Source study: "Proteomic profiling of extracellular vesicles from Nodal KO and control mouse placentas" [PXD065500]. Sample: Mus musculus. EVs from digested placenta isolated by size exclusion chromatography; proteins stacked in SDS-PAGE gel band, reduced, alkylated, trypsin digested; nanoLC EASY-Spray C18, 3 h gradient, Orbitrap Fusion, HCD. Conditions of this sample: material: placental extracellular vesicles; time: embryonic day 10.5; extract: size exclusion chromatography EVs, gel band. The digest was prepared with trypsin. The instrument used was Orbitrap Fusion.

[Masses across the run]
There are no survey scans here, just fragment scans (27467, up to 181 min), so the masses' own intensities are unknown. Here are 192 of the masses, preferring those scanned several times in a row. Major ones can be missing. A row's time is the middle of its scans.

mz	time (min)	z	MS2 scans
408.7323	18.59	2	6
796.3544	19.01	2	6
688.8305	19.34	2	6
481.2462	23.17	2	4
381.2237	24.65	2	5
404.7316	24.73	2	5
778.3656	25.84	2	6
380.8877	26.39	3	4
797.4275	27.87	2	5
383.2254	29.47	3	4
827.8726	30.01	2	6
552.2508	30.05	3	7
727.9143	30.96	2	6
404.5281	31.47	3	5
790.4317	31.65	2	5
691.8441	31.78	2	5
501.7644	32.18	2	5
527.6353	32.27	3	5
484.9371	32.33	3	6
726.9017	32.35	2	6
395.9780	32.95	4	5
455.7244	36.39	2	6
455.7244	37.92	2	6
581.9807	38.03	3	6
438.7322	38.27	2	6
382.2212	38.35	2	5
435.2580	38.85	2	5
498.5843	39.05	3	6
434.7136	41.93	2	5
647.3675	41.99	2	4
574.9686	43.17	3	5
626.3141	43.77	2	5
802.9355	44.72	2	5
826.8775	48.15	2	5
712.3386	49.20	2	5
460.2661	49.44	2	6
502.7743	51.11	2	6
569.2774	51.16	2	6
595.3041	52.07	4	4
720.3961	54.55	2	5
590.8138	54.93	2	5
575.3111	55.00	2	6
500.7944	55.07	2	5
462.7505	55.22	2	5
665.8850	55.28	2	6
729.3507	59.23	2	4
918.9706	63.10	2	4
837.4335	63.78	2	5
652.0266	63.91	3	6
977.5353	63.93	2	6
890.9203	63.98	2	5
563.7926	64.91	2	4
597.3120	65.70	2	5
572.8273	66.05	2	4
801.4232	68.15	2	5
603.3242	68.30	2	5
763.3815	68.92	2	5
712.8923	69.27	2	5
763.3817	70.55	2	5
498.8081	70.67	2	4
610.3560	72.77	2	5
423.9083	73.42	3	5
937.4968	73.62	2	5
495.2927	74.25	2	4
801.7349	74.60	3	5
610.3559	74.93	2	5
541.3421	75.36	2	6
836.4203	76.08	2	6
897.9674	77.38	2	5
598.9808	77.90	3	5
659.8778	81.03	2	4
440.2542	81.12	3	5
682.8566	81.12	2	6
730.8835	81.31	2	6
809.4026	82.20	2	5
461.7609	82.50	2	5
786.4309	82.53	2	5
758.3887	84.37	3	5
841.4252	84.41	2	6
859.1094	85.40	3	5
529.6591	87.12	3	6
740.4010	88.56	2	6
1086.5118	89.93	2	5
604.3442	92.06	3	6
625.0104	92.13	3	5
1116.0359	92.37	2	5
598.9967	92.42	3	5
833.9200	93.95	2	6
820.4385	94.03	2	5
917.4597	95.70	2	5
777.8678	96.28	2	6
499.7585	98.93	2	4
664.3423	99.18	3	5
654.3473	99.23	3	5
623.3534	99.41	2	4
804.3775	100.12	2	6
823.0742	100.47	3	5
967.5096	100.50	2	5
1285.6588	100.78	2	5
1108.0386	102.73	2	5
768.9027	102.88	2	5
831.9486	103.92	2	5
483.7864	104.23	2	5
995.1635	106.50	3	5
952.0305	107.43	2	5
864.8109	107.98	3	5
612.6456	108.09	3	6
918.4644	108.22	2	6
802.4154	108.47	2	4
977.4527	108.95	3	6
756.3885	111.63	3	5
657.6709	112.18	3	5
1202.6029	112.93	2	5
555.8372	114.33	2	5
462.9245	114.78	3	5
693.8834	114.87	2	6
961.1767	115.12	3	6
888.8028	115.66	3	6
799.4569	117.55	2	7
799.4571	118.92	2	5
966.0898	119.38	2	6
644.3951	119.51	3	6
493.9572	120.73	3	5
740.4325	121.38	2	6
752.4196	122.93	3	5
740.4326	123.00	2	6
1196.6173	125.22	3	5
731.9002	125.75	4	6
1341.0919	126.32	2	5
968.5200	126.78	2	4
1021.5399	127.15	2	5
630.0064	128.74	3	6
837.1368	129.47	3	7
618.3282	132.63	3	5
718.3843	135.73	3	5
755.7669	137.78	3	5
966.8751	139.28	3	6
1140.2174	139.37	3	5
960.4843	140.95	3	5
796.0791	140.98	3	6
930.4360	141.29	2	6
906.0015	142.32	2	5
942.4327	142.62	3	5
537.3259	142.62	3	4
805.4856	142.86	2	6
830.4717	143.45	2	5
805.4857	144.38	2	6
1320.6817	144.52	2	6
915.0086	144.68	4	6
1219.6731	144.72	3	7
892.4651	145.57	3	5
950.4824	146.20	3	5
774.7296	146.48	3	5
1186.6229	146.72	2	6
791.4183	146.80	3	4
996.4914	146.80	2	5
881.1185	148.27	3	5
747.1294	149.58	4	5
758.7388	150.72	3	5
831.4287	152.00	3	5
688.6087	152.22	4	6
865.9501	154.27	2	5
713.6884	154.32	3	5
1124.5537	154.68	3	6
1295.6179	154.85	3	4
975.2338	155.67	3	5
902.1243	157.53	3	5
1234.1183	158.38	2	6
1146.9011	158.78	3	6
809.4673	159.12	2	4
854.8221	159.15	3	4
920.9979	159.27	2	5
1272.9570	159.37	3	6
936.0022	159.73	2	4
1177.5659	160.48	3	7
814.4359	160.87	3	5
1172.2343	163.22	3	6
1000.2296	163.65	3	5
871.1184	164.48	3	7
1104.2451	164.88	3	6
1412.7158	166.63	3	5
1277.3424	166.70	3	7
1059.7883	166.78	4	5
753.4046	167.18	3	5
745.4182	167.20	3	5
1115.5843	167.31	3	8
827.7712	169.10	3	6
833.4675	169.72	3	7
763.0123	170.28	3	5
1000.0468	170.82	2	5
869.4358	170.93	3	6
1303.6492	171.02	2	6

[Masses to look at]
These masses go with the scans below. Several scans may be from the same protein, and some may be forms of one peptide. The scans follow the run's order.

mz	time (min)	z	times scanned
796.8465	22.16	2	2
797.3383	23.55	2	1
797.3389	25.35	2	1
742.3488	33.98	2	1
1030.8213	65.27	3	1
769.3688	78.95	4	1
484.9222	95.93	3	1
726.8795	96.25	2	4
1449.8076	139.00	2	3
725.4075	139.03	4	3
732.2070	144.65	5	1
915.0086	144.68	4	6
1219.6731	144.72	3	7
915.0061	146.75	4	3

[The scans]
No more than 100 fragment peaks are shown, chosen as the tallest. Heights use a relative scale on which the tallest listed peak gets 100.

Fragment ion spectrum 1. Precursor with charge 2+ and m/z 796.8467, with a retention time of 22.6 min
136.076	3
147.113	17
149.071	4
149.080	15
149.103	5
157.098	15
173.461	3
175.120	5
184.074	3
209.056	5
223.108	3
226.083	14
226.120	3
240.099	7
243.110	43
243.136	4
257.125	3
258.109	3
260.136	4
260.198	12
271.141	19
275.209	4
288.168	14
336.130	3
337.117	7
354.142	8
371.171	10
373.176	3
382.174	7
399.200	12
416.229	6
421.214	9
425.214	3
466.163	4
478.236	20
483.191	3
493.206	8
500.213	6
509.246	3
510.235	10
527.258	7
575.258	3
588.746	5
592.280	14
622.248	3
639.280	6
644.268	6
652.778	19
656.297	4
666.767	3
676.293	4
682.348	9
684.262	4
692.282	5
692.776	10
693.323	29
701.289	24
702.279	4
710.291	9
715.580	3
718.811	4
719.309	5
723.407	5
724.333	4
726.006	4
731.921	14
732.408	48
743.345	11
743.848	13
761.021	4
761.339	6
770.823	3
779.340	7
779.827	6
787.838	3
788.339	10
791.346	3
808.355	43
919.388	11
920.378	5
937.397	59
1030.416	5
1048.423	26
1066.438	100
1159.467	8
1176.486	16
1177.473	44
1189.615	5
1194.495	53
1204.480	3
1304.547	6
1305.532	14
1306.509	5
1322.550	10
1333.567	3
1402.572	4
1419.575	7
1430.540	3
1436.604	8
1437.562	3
Annotation:
147.113: y1
157.098: b2
240.099: internal QE-H2O
243.110: internal NQ
257.125: internal QQ
258.109: internal QE
260.198: y2
271.141: b3
371.171: internal NQQ
382.174: b4-NH3
399.200: b4
421.214: y3
478.236: y4
500.213: internal NQQE
509.246: b5-H2O
510.235: b5-NH3
527.258: b5
575.258: y5-NH3
588.746: y10-H2O²⁺
592.280: y5
639.280: b6-NH3
652.778: y11-H2O²⁺
656.297: b6
676.293: y6-NH3
693.323: y6
710.291: y12-NH3²⁺
718.811: y12²⁺
719.309: y12²⁺ iso1
787.838: precursor-H2O²⁺
788.339: precursor-NH3²⁺
808.355: y7
919.388: y8-H2O
920.378: y8-NH3
937.397: y8
1048.423: y9-H2O
1066.438: y9
1176.486: y10-H2O
1177.473: y10-NH3
1194.495: y10
1304.547: y11-H2O
1305.532: y11-NH3
1322.550: y11
1419.575: y12-NH3
1436.604: y12
Peptide call: GVNQQEEDTNGC[+58.0055]LK
Confidence: 90%
From: Alpha-2-macroglobulin-P (A2m, Q6GQT1)

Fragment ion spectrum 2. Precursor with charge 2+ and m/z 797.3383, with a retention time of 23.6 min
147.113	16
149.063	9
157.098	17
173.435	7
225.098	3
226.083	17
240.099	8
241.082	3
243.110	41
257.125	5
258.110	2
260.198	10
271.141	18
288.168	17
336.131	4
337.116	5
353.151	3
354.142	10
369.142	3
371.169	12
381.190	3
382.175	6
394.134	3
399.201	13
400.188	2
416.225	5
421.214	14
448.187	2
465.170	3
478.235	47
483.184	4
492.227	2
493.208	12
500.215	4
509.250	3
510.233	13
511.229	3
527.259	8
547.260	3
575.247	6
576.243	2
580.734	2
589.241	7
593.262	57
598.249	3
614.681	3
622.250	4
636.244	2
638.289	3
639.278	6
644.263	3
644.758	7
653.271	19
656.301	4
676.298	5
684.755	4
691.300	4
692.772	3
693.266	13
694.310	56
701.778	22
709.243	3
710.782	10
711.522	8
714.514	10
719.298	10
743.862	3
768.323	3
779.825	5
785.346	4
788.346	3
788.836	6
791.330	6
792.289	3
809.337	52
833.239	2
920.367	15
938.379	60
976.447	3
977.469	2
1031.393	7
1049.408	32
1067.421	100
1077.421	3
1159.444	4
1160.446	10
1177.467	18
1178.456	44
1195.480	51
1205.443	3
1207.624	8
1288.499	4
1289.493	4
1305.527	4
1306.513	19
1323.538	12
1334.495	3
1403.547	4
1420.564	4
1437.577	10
Relative to scan 1, this peptide measures about 0.98 Da heavier. Shared peaks include that scan's b3, b4, b5, b6, y1, y2, y3 and y4. Shifted by that mass: that scan's y5 to 593.262, y6 to 694.310, y7 to 809.337, y8 to 938.379, y9 to 1067.421.
Annotation:
147.113: y1
157.098: b2
240.099: internal QE-H2O
243.110: internal NQ
257.125: internal QQ
258.110: internal QE
260.198: y2
271.141: b3
371.169: internal NQQ
381.190: b4-H2O
382.175: b4-NH3
399.201: b4
421.214: y3
478.235: y4
500.215: internal NQQE
509.250: b5-H2O
510.233: b5-NH3
511.229: b5-NH3 iso1
527.259: b5
589.241: y10-H2O²⁺
593.262: y5
598.249: y10²⁺
638.289: b6-H2O
639.278: b6-NH3
653.271: y11-H2O²⁺
656.301: b6
676.298: y6-H2O
694.310: y6
710.782: y12-NH3²⁺
719.298: y12²⁺
768.323: b7-NH3
785.346: b7
788.836: precursor-NH3²⁺
791.330: y7-H2O
809.337: y7
920.367: y8-H2O
938.379: y8
1049.408: y9-H2O
1067.421: y9
1177.467: y10-H2O
1178.456: y10-NH3
1195.480: y10
1305.527: y11-H2O
1306.513: y11-NH3
1323.538: y11
1334.495: b12
1420.564: y12-NH3
1437.577: y12
Peptide call: GVNQQEEDTN[+0.9840]GC[+58.0055]LK
Confidence: 90%
From: Alpha-2-macroglobulin-P (A2m, Q6GQT1)

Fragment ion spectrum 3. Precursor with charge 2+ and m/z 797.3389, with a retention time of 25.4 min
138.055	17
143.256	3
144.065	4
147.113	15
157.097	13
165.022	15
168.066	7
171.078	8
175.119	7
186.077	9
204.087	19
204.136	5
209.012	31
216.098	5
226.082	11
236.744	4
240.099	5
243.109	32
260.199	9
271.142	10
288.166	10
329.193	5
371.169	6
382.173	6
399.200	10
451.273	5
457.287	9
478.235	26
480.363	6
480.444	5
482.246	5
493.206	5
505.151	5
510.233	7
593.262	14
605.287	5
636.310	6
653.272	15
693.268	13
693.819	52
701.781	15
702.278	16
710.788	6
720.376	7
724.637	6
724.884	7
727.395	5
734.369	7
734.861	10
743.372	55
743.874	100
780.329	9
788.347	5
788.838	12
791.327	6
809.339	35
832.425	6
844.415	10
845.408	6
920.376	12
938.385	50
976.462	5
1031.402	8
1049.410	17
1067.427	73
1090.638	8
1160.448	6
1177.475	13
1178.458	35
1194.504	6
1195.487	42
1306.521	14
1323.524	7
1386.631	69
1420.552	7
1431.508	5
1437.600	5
Same precursor as scan 2, but 2 min later. Shared peaks include scan 2's y2, y4, y5, y7, y8, y9, y10 and y12.
Annotation:
147.113: y1
157.097: b2
243.109: internal NQ
260.199: y2
271.142: b3
371.169: internal NQQ
382.173: b4-NH3
399.200: b4
478.235: y4
510.233: b5-NH3
593.262: y5
653.272: y11-H2O²⁺
710.788: y12-NH3²⁺
788.347: precursor-H2O²⁺
788.838: precursor-NH3²⁺
791.327: y7-H2O
809.339: y7
920.376: y8-H2O
938.385: y8
1049.410: y9-H2O
1067.427: y9
1177.475: y10-H2O
1178.458: y10-NH3
1195.487: y10
1306.521: y11-NH3
1420.552: y12-NH3
1437.600: y12
Peptide call: GVNQQEEDTN[+0.9840]GC[+58.0055]LK
Confidence: 90%
From: Alpha-2-macroglobulin-P (A2m, Q6GQT1)

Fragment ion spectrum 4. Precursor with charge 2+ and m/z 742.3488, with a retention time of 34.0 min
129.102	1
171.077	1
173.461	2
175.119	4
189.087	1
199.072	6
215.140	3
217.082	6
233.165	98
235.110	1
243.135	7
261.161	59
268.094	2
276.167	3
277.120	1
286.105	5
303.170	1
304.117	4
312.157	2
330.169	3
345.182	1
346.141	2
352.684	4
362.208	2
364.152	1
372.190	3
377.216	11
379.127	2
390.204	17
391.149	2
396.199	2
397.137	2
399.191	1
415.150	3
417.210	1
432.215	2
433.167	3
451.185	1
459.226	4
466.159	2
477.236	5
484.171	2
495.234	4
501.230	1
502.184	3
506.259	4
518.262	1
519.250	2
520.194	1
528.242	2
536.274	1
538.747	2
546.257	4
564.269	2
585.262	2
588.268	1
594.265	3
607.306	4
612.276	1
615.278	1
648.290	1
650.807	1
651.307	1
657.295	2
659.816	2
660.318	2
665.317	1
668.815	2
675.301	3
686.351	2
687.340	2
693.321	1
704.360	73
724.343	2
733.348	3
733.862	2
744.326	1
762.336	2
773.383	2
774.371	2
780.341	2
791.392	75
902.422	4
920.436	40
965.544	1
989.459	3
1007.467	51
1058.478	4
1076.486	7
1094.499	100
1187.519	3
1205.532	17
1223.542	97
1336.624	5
Annotation:
175.119: y1
189.087: internal ES-CO
199.072: internal ES-H2O
215.140: internal LE-CO
217.082: internal ES
233.165: a2
243.135: internal LE
261.161: b2
276.167: y2
286.105: internal ESS-H2O
304.117: internal ESS
312.157: internal LES-H2O
330.169: internal LES
352.684: y6²⁺
362.208: a3
372.190: b3-H2O
377.216: y3
390.204: b3
391.149: internal SSES
396.199: y7²⁺
459.226: b4-H2O
477.236: b4
495.234: y9-H2O²⁺
506.259: y4
536.274: a5
538.747: y10-H2O²⁺
546.257: b5-H2O
564.269: b5
607.306: y5
612.276: y11²⁺
659.816: y12-H2O²⁺
660.318: y12-H2O²⁺ iso1
668.815: y12²⁺
675.301: b6-H2O
686.351: y6-H2O
704.360: y6
733.348: precursor-H2O²⁺
733.862: precursor-H2O²⁺ iso1
762.336: b7-H2O
773.383: y7-H2O
774.371: y7-NH3
780.341: b7
791.392: y7
902.422: y8-H2O
920.436: y8
989.459: y9-H2O
1007.467: y9
1076.486: y10-H2O
1094.499: y10
1205.532: y11-H2O
1223.542: y11
1336.624: y12
Peptide call: FLESSESPTETTR
Confidence: 99%
From: Alpha-2-macroglobulin-P (A2m, Q6GQT1)

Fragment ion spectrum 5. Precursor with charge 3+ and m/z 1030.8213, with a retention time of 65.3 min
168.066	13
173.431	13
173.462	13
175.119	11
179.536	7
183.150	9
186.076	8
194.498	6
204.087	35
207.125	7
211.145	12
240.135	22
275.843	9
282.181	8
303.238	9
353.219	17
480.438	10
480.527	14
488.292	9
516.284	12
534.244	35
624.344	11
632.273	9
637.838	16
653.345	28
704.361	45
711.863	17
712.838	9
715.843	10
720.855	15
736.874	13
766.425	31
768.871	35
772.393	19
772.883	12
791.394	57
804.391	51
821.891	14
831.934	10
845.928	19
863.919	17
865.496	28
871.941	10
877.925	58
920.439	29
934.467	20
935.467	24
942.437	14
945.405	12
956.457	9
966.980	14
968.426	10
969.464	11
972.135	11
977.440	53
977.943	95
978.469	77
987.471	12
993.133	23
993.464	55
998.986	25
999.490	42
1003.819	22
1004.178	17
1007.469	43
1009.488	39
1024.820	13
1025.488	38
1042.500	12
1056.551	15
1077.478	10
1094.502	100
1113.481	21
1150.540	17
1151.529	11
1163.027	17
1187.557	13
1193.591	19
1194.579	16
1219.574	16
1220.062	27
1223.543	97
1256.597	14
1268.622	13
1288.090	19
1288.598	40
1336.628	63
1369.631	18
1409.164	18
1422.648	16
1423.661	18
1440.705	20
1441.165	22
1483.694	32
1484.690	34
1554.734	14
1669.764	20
Against scan 4, this peptide measures about 1606.76 Da heavier. The peaks in common include scan 4's y1, y6, y7, y8, y9, y10, y11 and y12.
Annotation:
175.119: y1
183.150: a2
211.145: b2
240.135: internal PAA
282.181: b3
353.219: b4
488.292: a5
516.284: b5
637.838: b12²⁺
653.345: b6
704.361: y6
766.425: b7
768.871: b14²⁺
791.394: y7
804.391: b15²⁺
865.496: b8
877.925: b16²⁺
920.439: y8
934.467: b17²⁺
968.426: y17-H2O²⁺
977.440: y17²⁺
977.943: y17²⁺ iso1
993.133: y27³⁺
993.464: y27³⁺ iso1
998.986: b18²⁺
999.490: b18²⁺ iso1
1007.469: y9
1009.488: precursor-CH4SO³⁺
1024.820: precursor-H2O³⁺
1042.500: b19²⁺
1077.478: y10-NH3
1094.502: y10
1113.481: y20²⁺
1150.540: b21²⁺
1163.027: y21²⁺
1187.557: y22-CH4SO²⁺
1219.574: y22²⁺
1220.062: y22²⁺ iso1
1223.543: y11
1288.090: y23²⁺
1288.598: y23²⁺ iso1
1336.628: y12
1369.631: y24²⁺
1483.694: y13
1484.690: y13 iso1
1554.734: y14
1669.764: y15
Peptide call: IPAAYHLVSQGHM(ox)DAFLESSESPTETTR
Confidence: 99%
From: Alpha-2-macroglobulin-P (A2m, Q6GQT1)

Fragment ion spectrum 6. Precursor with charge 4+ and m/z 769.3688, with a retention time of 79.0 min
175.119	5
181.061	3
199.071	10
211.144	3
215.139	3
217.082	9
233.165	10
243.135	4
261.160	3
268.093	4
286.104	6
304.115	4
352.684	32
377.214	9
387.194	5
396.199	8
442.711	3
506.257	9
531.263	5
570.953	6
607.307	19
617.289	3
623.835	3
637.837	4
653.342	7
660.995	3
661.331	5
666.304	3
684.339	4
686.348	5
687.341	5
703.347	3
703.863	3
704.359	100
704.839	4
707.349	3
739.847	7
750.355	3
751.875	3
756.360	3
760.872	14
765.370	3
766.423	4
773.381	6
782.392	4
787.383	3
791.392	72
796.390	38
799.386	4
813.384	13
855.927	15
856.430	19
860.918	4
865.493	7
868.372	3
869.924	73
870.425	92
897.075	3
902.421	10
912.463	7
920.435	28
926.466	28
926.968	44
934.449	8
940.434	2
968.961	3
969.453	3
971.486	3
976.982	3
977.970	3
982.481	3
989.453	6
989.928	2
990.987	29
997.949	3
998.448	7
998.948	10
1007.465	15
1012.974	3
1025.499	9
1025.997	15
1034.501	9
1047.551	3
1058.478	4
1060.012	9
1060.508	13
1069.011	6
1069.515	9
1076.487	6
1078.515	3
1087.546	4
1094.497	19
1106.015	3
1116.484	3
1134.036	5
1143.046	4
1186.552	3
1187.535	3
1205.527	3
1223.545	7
Against scan 5, this peptide measures about 16.00 Da lighter. Recurring here: scan 5's b12²⁺, y1, y6, y7, y8, y9, y10 and y11. Moved by the same mass, divided by the ion's charge: that scan's b14²⁺ to 760.872, b15²⁺ to 796.390, b16²⁺ to 869.924, b17²⁺ to 926.466, b18²⁺ to 990.987.
Annotation:
175.119: y1
199.071: internal ES-H2O
211.144: b2
215.139: internal LE-CO
217.082: internal ES
233.165: internal FL-CO
243.135: internal LE
261.160: internal FL
286.104: internal ESS-H2O
304.115: internal ESS
352.684: y6²⁺
377.214: y3
387.194: y7-H2O²⁺
396.199: y7²⁺
506.257: y4
531.263: b15³⁺
607.307: y5
637.837: b12²⁺
653.342: b6
660.995: b18³⁺
661.331: b18³⁺ iso1
686.348: y6-H2O
704.359: y6
760.872: b14²⁺
766.423: b7
773.381: y7-H2O
787.383: b15-H2O²⁺
791.392: y7
796.390: b15²⁺
860.918: b16-H2O²⁺
865.493: b8
869.924: b16²⁺
870.425: b16²⁺ iso1
902.421: y8-H2O
920.435: y8
926.466: b17²⁺
926.968: b17²⁺ iso1
982.481: b18-NH3²⁺
989.453: y9-H2O
990.987: b18²⁺
997.949: y18²⁺
998.448: y18²⁺ iso1
998.948: y18²⁺ iso2
1007.465: y9
1025.499: b19-H2O²⁺
1025.997: b19-NH3²⁺
1034.501: b19²⁺
1069.011: b20-H2O²⁺
1069.515: b20-NH3²⁺
1076.487: y10-H2O
1094.497: y10
1134.036: b21-NH3²⁺
1205.527: y11-H2O
1223.545: y11
Peptide call: IPAAYHLVSQGHMDAFLESSESPTETTR
Confidence: 99%
From: Alpha-2-macroglobulin-P (A2m, Q6GQT1)

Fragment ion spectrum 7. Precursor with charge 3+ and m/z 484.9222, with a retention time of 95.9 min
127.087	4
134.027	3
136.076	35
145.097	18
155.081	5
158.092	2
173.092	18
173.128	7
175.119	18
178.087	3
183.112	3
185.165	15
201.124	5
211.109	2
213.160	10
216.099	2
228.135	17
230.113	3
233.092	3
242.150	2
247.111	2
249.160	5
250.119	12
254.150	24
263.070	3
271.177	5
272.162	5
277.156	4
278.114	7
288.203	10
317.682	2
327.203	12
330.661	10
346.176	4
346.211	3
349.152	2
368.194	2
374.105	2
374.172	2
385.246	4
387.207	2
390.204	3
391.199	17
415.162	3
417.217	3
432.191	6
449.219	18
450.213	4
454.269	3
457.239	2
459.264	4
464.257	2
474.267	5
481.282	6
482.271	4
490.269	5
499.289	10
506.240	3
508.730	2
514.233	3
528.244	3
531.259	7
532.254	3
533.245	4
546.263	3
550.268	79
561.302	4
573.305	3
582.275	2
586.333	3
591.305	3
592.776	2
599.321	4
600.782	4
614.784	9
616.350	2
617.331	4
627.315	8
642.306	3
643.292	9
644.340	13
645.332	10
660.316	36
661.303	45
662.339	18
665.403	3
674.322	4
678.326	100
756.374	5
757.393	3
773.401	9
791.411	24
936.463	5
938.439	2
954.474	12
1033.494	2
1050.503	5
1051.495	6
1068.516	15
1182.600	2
Annotation:
136.076: imm. Y
145.097: a2
155.081: b2-H2O
158.092: y1-NH3
173.092: b2
173.128: internal TV-CO
175.119: y1
183.112: internal TV-H2O
185.165: internal VL-CO
201.124: internal TV
213.160: internal VL
228.135: internal LN
230.113: internal QT
242.150: internal LQ
249.160: internal YL-CO
250.119: internal NY-CO
254.150: b3-H2O
263.070: internal TC[+58.0055]
271.177: y2-NH3
272.162: b3
277.156: internal YL
278.114: internal NY
288.203: y2
327.203: internal VLN
330.661: y5-H2O²⁺
385.246: b4
387.207: y6-H2O²⁺
391.199: internal LNY
432.191: y3-NH3
449.219: y3
481.282: b5-H2O
490.269: internal VLNY
499.289: b5
532.254: y4-H2O
533.245: y4-NH3
550.268: y4
591.305: y9²⁺
644.340: b6-H2O
645.332: b6-NH3
660.316: y5-H2O
661.303: y5-NH3
678.326: y5
773.401: y6-H2O
791.411: y6
936.463: y7-H2O
954.474: y7
1050.503: y8-H2O
1051.495: y8-NH3
1068.516: y8
Peptide call: ATVLNYLQTC[+58.0055]IR
Confidence: 90%
From: Alpha-2-macroglobulin-P (A2m, Q6GQT1)

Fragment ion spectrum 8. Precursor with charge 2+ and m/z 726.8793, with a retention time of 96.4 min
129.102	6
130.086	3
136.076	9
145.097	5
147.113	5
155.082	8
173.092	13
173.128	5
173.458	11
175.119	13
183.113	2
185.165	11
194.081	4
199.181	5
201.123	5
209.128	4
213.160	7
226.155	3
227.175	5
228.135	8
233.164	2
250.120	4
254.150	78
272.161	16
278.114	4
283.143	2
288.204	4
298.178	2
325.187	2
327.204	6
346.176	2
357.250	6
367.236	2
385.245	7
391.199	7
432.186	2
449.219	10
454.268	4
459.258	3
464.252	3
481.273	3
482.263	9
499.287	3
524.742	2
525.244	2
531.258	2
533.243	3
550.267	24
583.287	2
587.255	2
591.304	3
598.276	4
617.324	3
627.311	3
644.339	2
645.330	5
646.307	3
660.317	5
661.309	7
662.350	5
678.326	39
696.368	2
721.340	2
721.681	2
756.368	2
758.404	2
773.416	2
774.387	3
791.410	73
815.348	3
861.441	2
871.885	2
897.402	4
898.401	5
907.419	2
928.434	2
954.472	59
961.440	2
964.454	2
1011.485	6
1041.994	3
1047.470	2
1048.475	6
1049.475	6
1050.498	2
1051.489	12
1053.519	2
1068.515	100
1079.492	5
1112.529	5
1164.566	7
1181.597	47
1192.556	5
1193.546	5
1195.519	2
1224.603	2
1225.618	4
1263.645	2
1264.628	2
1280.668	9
The same neutral mass as scan 7, at another charge and at about the same time. The peaks in common include that scan's y2, y3, y4, y5, y6, y7, y8 and y9²⁺.
Annotation:
136.076: imm. Y
145.097: a2
155.082: b2-H2O
173.092: b2
173.128: internal TV-CO
175.119: y1
183.113: internal TV-H2O
185.165: internal VL-CO
201.123: internal TV
213.160: internal VL
228.135: internal LN
250.120: internal NY-CO
254.150: b3-H2O
272.161: b3
278.114: internal NY
288.204: y2
327.204: internal VLN
357.250: a4
367.236: b4-H2O
385.245: b4
391.199: internal LNY
449.219: y3
481.273: b5-H2O
482.263: b5-NH3
499.287: b5
533.243: y4-NH3
550.267: y4
591.304: y9²⁺
644.339: b6-H2O
645.330: b6-NH3
660.317: y5-H2O
662.350: b6
678.326: y5
758.404: b7-NH3
774.387: y6-NH3
791.410: y6
954.472: y7
1050.498: y8-H2O
1051.489: y8-NH3
1068.515: y8
1164.566: y9-NH3
1181.597: y9
1263.645: y10-NH3
1264.628: y10-NH3 iso1
1280.668: y10
Peptide call: ATVLNYLQTC[+58.0055]IR
Confidence: 90%
From: Alpha-2-macroglobulin-P (A2m, Q6GQT1)

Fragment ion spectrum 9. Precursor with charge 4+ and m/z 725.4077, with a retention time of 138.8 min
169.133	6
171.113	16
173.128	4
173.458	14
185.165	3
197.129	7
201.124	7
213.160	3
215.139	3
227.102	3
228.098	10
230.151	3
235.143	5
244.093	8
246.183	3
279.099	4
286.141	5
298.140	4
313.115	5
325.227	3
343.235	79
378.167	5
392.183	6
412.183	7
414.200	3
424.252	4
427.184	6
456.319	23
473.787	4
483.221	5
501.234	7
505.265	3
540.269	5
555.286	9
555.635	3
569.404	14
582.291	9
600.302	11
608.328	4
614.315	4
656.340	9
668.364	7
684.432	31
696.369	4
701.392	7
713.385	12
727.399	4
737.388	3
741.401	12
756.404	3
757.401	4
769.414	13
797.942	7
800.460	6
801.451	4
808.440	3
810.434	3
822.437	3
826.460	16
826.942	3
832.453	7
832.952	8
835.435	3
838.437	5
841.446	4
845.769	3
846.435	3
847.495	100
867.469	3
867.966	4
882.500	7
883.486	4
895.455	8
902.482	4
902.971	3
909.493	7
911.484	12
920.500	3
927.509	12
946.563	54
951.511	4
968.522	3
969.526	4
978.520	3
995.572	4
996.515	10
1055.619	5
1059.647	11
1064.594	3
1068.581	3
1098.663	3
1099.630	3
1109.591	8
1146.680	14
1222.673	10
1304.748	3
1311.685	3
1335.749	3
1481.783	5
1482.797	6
Annotation:
169.133: internal PV-CO
171.113: b2
173.128: internal LS-CO
185.165: internal VL-CO
197.129: internal PV
201.124: internal LS
213.160: internal VL
215.139: internal LT
227.102: internal PE
230.151: internal TK
244.093: internal DQ
246.183: y2
279.099: internal YD
286.141: b3
298.140: internal PEA
325.227: y3-H2O
343.235: y3
378.167: internal VYD
392.183: internal YDL
414.200: b4
424.252: y7²⁺
427.184: internal PEAE
456.319: y4
473.787: y8²⁺
483.221: b5-H2O
501.234: b5
505.265: internal YDLL
540.269: internal PEAEL
569.404: y5
582.291: b6-H2O
600.302: b6
668.364: b13-NH3²⁺
684.432: y6
713.385: b7
741.401: b14²⁺
797.942: b15²⁺
800.460: y15-H2O²⁺
826.460: b8
832.453: b16-H2O²⁺
832.952: b16-NH3²⁺
847.495: y7
867.966: b17-H2O²⁺
911.484: b18-H2O²⁺
920.500: b18²⁺
927.509: b9
946.563: y8
968.522: b19-NH3²⁺
1055.619: b10
1059.647: y9
1146.680: y10
1304.748: y12
1481.783: b14
1482.797: b14 iso1
Peptide call: AVDQSVLLTKPEAELSASLVYDLLPVK
Confidence: 99%
From: Alpha-2-macroglobulin-P (A2m, Q6GQT1)

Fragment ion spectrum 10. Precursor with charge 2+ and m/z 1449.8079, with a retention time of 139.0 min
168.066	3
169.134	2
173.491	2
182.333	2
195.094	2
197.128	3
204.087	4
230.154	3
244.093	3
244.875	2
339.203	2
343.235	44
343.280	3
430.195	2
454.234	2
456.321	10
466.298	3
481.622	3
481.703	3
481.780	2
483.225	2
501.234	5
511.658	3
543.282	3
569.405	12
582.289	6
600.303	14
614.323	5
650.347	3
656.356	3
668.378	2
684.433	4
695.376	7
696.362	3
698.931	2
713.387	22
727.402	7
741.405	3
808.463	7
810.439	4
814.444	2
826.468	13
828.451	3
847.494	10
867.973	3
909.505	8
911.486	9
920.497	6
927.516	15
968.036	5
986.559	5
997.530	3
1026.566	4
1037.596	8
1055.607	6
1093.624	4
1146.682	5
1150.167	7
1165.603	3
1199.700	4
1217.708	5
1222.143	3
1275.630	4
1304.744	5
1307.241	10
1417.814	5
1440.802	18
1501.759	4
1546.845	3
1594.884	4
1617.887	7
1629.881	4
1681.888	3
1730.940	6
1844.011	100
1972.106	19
Same neutral mass as scan 9, in a different charge state and at about the same time. Recurring here: scan 9's b18²⁺, y3, y4, y5, y6, y7, y10 and y12.
Annotation:
169.134: internal PV-CO
197.128: internal PV
230.154: internal TK
244.093: internal DQ
343.235: y3
430.195: internal VDQS
456.321: y4
483.225: b5-H2O
501.234: b5
569.405: y5
582.289: b6-H2O
600.303: b6
684.433: y6
695.376: b7-H2O
696.362: b7-NH3
713.387: b7
741.405: b14²⁺
808.463: b8-H2O
826.468: b8
847.494: y7
867.973: b17-H2O²⁺
909.505: b9-H2O
911.486: b18-H2O²⁺
920.497: b18²⁺
927.516: b9
968.036: b19-H2O²⁺
986.559: y18²⁺
1026.566: b20²⁺
1037.596: b10-H2O
1055.607: b10
1093.624: y20²⁺
1146.682: y10
1150.167: y21²⁺
1165.603: b22²⁺
1199.700: y22²⁺
1217.708: y11
1222.143: b23²⁺
1304.744: y12
1307.241: y24²⁺
1417.814: y13
1440.802: precursor-H2O²⁺
1594.884: b15
1617.887: y15
1681.888: b16
1844.011: y17
1972.106: y18
Peptide call: AVDQSVLLTKPEAELSASLVYDLLPVK
Confidence: 99%
From: Alpha-2-macroglobulin-P (A2m, Q6GQT1)

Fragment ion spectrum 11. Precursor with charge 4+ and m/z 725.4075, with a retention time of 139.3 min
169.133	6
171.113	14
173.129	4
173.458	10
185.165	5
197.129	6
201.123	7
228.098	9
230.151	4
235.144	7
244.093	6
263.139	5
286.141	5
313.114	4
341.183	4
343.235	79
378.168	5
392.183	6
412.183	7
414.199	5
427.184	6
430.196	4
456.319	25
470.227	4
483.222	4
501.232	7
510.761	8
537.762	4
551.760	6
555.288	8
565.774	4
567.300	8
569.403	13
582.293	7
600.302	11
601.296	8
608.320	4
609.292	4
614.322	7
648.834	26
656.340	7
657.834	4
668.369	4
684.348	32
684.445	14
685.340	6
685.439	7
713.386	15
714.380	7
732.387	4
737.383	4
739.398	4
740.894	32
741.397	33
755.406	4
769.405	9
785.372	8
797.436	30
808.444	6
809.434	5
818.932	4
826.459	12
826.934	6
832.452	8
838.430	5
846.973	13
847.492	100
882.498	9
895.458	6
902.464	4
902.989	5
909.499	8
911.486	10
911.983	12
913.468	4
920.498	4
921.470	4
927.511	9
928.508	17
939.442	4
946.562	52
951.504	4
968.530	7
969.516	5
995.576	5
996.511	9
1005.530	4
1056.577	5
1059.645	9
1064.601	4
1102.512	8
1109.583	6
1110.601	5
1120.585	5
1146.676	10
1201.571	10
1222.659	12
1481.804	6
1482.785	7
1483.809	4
Same neutral mass as scan 10, at another charge and at about the same time. Recurring here: scan 10's b9, b14²⁺, b18²⁺, y3, y4, y5, y7 and y10.
Annotation:
169.133: internal PV-CO
171.113: b2
173.129: internal LS-CO
197.129: internal PV
201.123: internal LS
230.151: internal TK
235.144: internal VY-CO
244.093: internal DQ
263.139: internal VY
286.141: b3
343.235: y3
378.168: internal VYD
392.183: internal YDL
414.199: b4
427.184: internal PEAE
430.196: internal VDQS
456.319: y4
483.222: b5-H2O
501.232: b5
569.403: y5
582.293: b6-H2O
600.302: b6
601.296: b6 iso1
668.369: b13-NH3²⁺
713.386: b7
714.380: b7 iso1
732.387: b14-H2O²⁺
741.397: b14²⁺
826.459: b8
832.452: b16-H2O²⁺
847.492: y7
909.499: b9-H2O
911.486: b18-H2O²⁺
911.983: b18-NH3²⁺
920.498: b18²⁺
927.511: b9
946.562: y8
968.530: b19-NH3²⁺
1059.645: y9
1146.676: y10
1481.804: b14
1482.785: b14 iso1
1483.809: b14 iso2
Peptide call: AVDQSVLLTKPEAELSASLVYDLLPVK
Confidence: 99%
From: Alpha-2-macroglobulin-P (A2m, Q6GQT1)

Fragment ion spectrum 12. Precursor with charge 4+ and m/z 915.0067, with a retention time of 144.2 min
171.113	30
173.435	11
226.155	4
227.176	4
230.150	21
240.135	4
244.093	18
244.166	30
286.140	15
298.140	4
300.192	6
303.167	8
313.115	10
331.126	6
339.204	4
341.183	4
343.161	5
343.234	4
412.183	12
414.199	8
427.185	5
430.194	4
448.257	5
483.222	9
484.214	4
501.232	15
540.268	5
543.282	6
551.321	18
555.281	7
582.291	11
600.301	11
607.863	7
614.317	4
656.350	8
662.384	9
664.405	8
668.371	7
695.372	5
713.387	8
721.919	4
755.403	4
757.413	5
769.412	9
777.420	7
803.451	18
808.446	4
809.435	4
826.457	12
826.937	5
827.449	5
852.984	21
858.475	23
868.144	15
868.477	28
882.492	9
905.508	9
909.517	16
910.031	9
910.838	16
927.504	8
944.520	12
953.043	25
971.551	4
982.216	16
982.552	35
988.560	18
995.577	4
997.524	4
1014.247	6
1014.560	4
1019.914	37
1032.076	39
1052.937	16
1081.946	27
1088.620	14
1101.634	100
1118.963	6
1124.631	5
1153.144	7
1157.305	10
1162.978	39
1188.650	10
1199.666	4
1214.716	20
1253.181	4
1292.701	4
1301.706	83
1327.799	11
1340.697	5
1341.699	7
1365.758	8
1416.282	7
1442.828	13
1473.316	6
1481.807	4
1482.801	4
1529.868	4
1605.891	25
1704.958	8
Compared with scan 9, this peptide measures about 758.40 Da heavier. Recurring here: scan 9's b2, b3, b4, b5, b6 and b7. Shifted by that mass: scan 9's y3 to 1101.634 (y10 here), y4 to 1214.716 (y11 here), y5 to 1327.799 (y12 here), y6 to 1442.828 (y13 here), y7 to 1605.891 (y14 here).
Annotation:
171.113: b2
226.155: y2-H2O
227.176: internal LL
230.150: internal TK
244.093: internal DQ
244.166: y2
286.140: b3
298.140: internal PEA
300.192: internal SVL
313.115: internal DQS-H2O
331.126: internal DQS
343.161: internal VDQ
343.234: internal LTK
414.199: b4
427.185: internal PEAE
430.194: internal VDQS
448.257: y4
483.222: b5-H2O
501.232: b5
540.268: internal PEAEL
551.321: y10²⁺
582.291: b6-H2O
600.301: b6
607.863: y11²⁺
662.384: y6
664.405: y12²⁺
668.371: b13-NH3²⁺
695.372: b7-H2O
713.387: b7
721.919: y13²⁺
777.420: y7
803.451: y14²⁺
809.435: b8-NH3
852.984: y15²⁺
868.144: y24³⁺
868.477: y24³⁺ iso1
905.508: y8
909.517: y16²⁺
910.031: y16²⁺ iso1
910.838: y25³⁺
944.520: y26³⁺
953.043: y17²⁺
982.216: y27³⁺
982.552: y27³⁺ iso1
988.560: y18²⁺
1019.914: y28³⁺
1032.076: y19²⁺
1052.937: y29³⁺
1081.946: y30³⁺
1088.620: y20²⁺
1101.634: y10
1124.631: y31³⁺
1153.144: y21²⁺
1162.978: y32³⁺
1188.650: y22²⁺
1214.716: y11
1253.181: y23²⁺
1292.701: y24-H2O²⁺
1301.706: y24²⁺
1327.799: y12
1365.758: y25²⁺
1416.282: y26²⁺
1442.828: y13
1605.891: y14
1704.958: y15
Peptide call: AVDQSVLLTKPEAELSASLVYDLLPVKDLTGFPK
Confidence: 99%
From: Alpha-2-macroglobulin-P (A2m, Q6GQT1)

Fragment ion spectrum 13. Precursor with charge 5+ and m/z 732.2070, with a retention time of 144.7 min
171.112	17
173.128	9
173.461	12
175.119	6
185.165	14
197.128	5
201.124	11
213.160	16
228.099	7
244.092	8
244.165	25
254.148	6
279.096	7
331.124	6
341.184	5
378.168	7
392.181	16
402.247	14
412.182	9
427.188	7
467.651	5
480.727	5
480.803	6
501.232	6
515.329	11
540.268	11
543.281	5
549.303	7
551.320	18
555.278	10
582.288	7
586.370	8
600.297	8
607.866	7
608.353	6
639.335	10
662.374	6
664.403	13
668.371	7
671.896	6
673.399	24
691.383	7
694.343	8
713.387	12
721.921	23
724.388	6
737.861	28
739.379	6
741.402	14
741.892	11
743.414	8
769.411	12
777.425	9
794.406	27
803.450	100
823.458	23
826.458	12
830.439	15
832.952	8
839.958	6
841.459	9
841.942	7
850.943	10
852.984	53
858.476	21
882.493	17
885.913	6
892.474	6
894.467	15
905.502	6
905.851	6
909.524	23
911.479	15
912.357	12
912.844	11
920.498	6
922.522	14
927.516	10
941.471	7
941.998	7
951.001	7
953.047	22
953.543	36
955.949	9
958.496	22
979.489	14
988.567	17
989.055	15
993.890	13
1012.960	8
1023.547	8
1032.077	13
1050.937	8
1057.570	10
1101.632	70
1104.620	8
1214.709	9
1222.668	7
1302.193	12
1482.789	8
The same neutral mass as scan 12, at another charge. Shared peaks include that scan's y12²⁺, y13²⁺, y14²⁺, y15²⁺, y16²⁺, y17²⁺, y18²⁺ and y19²⁺.
Annotation:
171.112: b2
173.128: internal LS-CO
185.165: internal VL-CO
197.128: internal PV
201.124: internal LS
213.160: internal VL
244.092: internal DQ
244.165: y2
279.096: internal YD
331.124: internal DQS
378.168: internal VYD
392.181: internal YDL
427.188: internal PEAE
501.232: b5
540.268: internal PEAEL
549.303: y5
551.320: y10²⁺
582.288: b6-H2O
600.297: b6
607.866: y11²⁺
662.374: y6
664.403: y12²⁺
668.371: b13-NH3²⁺
713.387: b7
721.921: y13²⁺
741.402: b14²⁺
741.892: b14²⁺ iso1
777.425: y7
803.450: y14²⁺
826.458: b8
832.952: b16-NH3²⁺
841.459: b16²⁺
852.984: y15²⁺
905.502: y8
909.524: y16²⁺
911.479: b18-H2O²⁺
920.498: b18²⁺
927.516: b9
953.047: y17²⁺
953.543: y17²⁺ iso1
988.567: y18²⁺
989.055: y18²⁺ iso1
1023.547: y19-NH3²⁺
1032.077: y19²⁺
1101.632: y10
1214.709: y11
Peptide call: AVDQSVLLTKPEAELSASLVYDLLPVKDLTGFPK
Confidence: 99%
From: Alpha-2-macroglobulin-P (A2m, Q6GQT1)

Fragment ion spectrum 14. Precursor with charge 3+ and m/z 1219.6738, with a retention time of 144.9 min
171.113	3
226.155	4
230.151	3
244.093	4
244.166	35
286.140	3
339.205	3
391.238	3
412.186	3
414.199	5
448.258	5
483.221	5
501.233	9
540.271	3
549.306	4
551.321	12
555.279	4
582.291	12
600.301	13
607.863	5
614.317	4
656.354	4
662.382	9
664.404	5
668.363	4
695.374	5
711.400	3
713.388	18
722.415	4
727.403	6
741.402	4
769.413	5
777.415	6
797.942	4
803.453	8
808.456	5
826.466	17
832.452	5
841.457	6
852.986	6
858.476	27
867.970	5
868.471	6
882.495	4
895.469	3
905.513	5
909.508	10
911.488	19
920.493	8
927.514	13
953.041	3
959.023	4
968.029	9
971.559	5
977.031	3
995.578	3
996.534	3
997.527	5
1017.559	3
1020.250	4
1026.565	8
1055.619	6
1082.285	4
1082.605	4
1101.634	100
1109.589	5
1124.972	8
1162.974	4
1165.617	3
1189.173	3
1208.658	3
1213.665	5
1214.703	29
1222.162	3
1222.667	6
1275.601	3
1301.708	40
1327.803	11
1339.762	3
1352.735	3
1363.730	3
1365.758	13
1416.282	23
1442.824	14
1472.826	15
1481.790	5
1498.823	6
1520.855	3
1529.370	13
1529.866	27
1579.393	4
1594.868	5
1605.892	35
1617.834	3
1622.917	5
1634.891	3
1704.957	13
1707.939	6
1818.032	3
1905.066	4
The same neutral mass as scan 13, at another charge and at about the same time. Recurring here: scan 13's y10, y10²⁺, y11, y11²⁺, y12²⁺, y14²⁺, y15²⁺ and y17²⁺.
Annotation:
171.113: b2
226.155: y2-H2O
230.151: internal TK
244.093: internal DQ
244.166: y2
286.140: b3
391.238: y3
414.199: b4
448.258: y4
483.221: b5-H2O
501.233: b5
540.271: internal PEAEL
549.306: y5
551.321: y10²⁺
582.291: b6-H2O
600.301: b6
607.863: y11²⁺
662.382: y6
664.404: y12²⁺
668.363: b13-NH3²⁺
695.374: b7-H2O
713.388: b7
741.402: b14²⁺
777.415: y7
797.942: b15²⁺
803.453: y14²⁺
808.456: b8-H2O
826.466: b8
832.452: b16-H2O²⁺
841.457: b16²⁺
852.986: y15²⁺
867.970: b17-H2O²⁺
868.471: b17-NH3²⁺
905.513: y8
911.488: b18-H2O²⁺
920.493: b18²⁺
927.514: b9
953.041: y17²⁺
968.029: b19-H2O²⁺
977.031: b19²⁺
1017.559: b20-H2O²⁺
1026.565: b20²⁺
1055.619: b10
1101.634: y10
1162.974: y32³⁺
1165.617: b22²⁺
1213.665: precursor-H2O³⁺
1214.703: y11
1222.162: b23²⁺
1222.667: b23²⁺ iso1
1301.708: y24²⁺
1327.803: y12
1352.735: b13
1365.758: y25²⁺
1416.282: y26²⁺
1442.824: y13
1472.826: y27²⁺
1481.790: b14
1520.855: y28-NH3²⁺
1529.370: y28²⁺
1529.866: y28²⁺ iso1
1594.868: b15
1605.892: y14
1704.957: y15
1818.032: y16
1905.066: y17
Peptide call: AVDQSVLLTKPEAELSASLVYDLLPVKDLTGFPK
Confidence: 99%
From: Alpha-2-macroglobulin-P (A2m, Q6GQT1)

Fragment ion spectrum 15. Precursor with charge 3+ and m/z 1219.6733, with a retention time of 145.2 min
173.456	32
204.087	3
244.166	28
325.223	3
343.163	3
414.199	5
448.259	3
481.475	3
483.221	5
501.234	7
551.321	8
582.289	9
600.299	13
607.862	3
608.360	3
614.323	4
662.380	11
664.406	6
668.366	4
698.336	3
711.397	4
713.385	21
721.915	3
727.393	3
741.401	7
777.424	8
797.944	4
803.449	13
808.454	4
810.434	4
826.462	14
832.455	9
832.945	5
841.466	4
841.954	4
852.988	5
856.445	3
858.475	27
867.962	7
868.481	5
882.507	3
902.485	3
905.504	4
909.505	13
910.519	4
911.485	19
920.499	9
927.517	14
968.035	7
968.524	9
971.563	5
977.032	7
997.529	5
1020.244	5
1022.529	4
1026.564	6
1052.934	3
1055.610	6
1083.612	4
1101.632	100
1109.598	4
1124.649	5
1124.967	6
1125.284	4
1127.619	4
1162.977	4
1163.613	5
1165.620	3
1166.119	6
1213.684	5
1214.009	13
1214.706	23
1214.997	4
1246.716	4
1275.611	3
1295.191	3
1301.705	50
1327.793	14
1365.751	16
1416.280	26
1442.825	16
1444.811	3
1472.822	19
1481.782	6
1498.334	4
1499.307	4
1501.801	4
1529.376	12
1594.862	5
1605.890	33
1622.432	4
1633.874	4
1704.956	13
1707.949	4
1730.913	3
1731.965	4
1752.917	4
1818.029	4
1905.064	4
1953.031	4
The same neutral mass as scan 12, in a different charge state. Recurring here: scan 12's y14²⁺, y15, y15²⁺, y16²⁺, y24²⁺, y25²⁺, y26²⁺ and y32³⁺.
Annotation:
244.166: y2
325.223: internal PVK
343.163: internal VDQ
414.199: b4
448.259: y4
483.221: b5-H2O
501.234: b5
551.321: y10²⁺
582.289: b6-H2O
600.299: b6
607.862: y11²⁺
608.360: y11²⁺ iso1
662.380: y6
664.406: y12²⁺
668.366: b13-NH3²⁺
713.385: b7
721.915: y13²⁺
741.401: b14²⁺
777.424: y7
797.944: b15²⁺
803.449: y14²⁺
808.454: b8-H2O
826.462: b8
832.455: b16-H2O²⁺
832.945: b16-NH3²⁺
841.466: b16²⁺
841.954: b16²⁺ iso1
852.988: y15²⁺
867.962: b17-H2O²⁺
868.481: b17-NH3²⁺
905.504: y8
909.505: y16²⁺
911.485: b18-H2O²⁺
920.499: b18²⁺
927.517: b9
968.035: b19-H2O²⁺
968.524: b19-NH3²⁺
977.032: b19²⁺
1026.564: b20²⁺
1055.610: b10
1083.612: y10-H2O
1101.632: y10
1162.977: y32³⁺
1165.620: b22²⁺
1166.119: b22²⁺ iso1
1213.684: precursor-H2O³⁺
1214.009: precursor-NH3³⁺
1214.706: y11
1301.705: y24²⁺
1327.793: y12
1365.751: y25²⁺
1416.280: y26²⁺
1442.825: y13
1472.822: y27²⁺
1481.782: b14
1498.334: b28²⁺
1529.376: y28²⁺
1594.862: b15
1605.890: y14
1622.432: y30²⁺
1633.874: b31²⁺
1704.956: y15
1752.917: b17
1818.029: y16
1905.064: y17
1953.031: b19
Peptide call: AVDQSVLLTKPEAELSASLVYDLLPVKDLTGFPK
Confidence: 99%
From: Alpha-2-macroglobulin-P (A2m, Q6GQT1)

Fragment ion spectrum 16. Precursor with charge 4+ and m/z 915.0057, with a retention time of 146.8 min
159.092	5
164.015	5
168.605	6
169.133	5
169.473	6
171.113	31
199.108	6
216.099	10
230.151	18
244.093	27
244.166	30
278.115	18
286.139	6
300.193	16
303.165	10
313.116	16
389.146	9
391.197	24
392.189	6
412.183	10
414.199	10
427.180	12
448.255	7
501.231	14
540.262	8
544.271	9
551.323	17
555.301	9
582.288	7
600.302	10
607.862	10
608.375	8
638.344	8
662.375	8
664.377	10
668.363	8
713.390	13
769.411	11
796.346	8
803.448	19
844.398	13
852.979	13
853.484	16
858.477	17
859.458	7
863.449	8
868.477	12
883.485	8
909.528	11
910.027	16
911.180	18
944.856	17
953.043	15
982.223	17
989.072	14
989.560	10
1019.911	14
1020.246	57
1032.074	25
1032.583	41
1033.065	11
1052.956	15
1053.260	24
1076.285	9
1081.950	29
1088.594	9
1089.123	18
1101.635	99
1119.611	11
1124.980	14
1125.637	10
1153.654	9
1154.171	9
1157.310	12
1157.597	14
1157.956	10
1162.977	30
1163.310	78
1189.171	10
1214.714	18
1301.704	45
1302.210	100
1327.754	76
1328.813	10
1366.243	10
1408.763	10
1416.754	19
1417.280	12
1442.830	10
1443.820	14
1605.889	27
Same precursor as scan 12, but 3 min later. Shared peaks include that scan's y16²⁺, y17²⁺, y19²⁺, y24²⁺, y27³⁺, y28³⁺, y30³⁺ and y32³⁺.
Annotation:
171.113: b2
216.099: internal QS
230.151: internal TK
244.093: internal DQ
244.166: y2
286.139: b3
300.193: internal SVL
392.189: internal YDL
414.199: b4
427.180: internal PEAE
448.255: y4
501.231: b5
540.262: internal PEAEL
551.323: y10²⁺
582.288: b6-H2O
600.302: b6
607.862: y11²⁺
668.363: b13-NH3²⁺
713.390: b7
803.448: y14²⁺
852.979: y15²⁺
853.484: y15²⁺ iso1
909.528: y16²⁺
910.027: y16²⁺ iso1
953.043: y17²⁺
982.223: y27³⁺
1019.911: y28³⁺
1032.074: y19²⁺
1032.583: y19²⁺ iso1
1081.950: y30³⁺
1101.635: y10
1162.977: y32³⁺
1163.310: y32³⁺ iso1
1214.714: y11
1301.704: y24²⁺
1302.210: y24²⁺ iso1
1442.830: y13
1443.820: y13 iso1
1605.889: y14
Peptide call: AVDQSVLLTKPEAELSASLVYDLLPVKDLTGFPK
Confidence: 99%
From: Alpha-2-macroglobulin-P (A2m, Q6GQT1)

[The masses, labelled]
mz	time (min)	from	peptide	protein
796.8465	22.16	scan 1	GVNQQEEDTNGC[+58.0055]LK	A2m
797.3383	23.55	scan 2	GVNQQEEDTN[+0.9840]GC[+58.0055]LK	A2m
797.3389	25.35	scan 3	GVNQQEEDTN[+0.9840]GC[+58.0055]LK	A2m
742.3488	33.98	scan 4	FLESSESPTETTR	A2m
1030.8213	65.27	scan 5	IPAAYHLVSQGHM(ox)DAFLESSESPTETTR	A2m
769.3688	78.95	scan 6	IPAAYHLVSQGHMDAFLESSESPTETTR	A2m
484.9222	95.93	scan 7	ATVLNYLQTC[+58.0055]IR	A2m
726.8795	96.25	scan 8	ATVLNYLQTC[+58.0055]IR	A2m
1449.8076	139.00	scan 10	AVDQSVLLTKPEAELSASLVYDLLPVK	A2m
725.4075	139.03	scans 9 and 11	AVDQSVLLTKPEAELSASLVYDLLPVK	A2m
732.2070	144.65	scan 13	AVDQSVLLTKPEAELSASLVYDLLPVKDLTGFPK	A2m
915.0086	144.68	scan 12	AVDQSVLLTKPEAELSASLVYDLLPVKDLTGFPK	A2m
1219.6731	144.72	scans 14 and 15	AVDQSVLLTKPEAELSASLVYDLLPVKDLTGFPK	A2m
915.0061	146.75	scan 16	AVDQSVLLTKPEAELSASLVYDLLPVKDLTGFPK	A2m

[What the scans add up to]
- Scans 1, 2, 3, 4, 5, 6, 7, 8, 9, 10, 11, 12, 13, 14, 15 and 16: 6 peptides of Alpha-2-macroglobulin-P (A2m, Q6GQT1). These scans cover residues 605-652, 705-732 and 812-823 of its 1474 residues.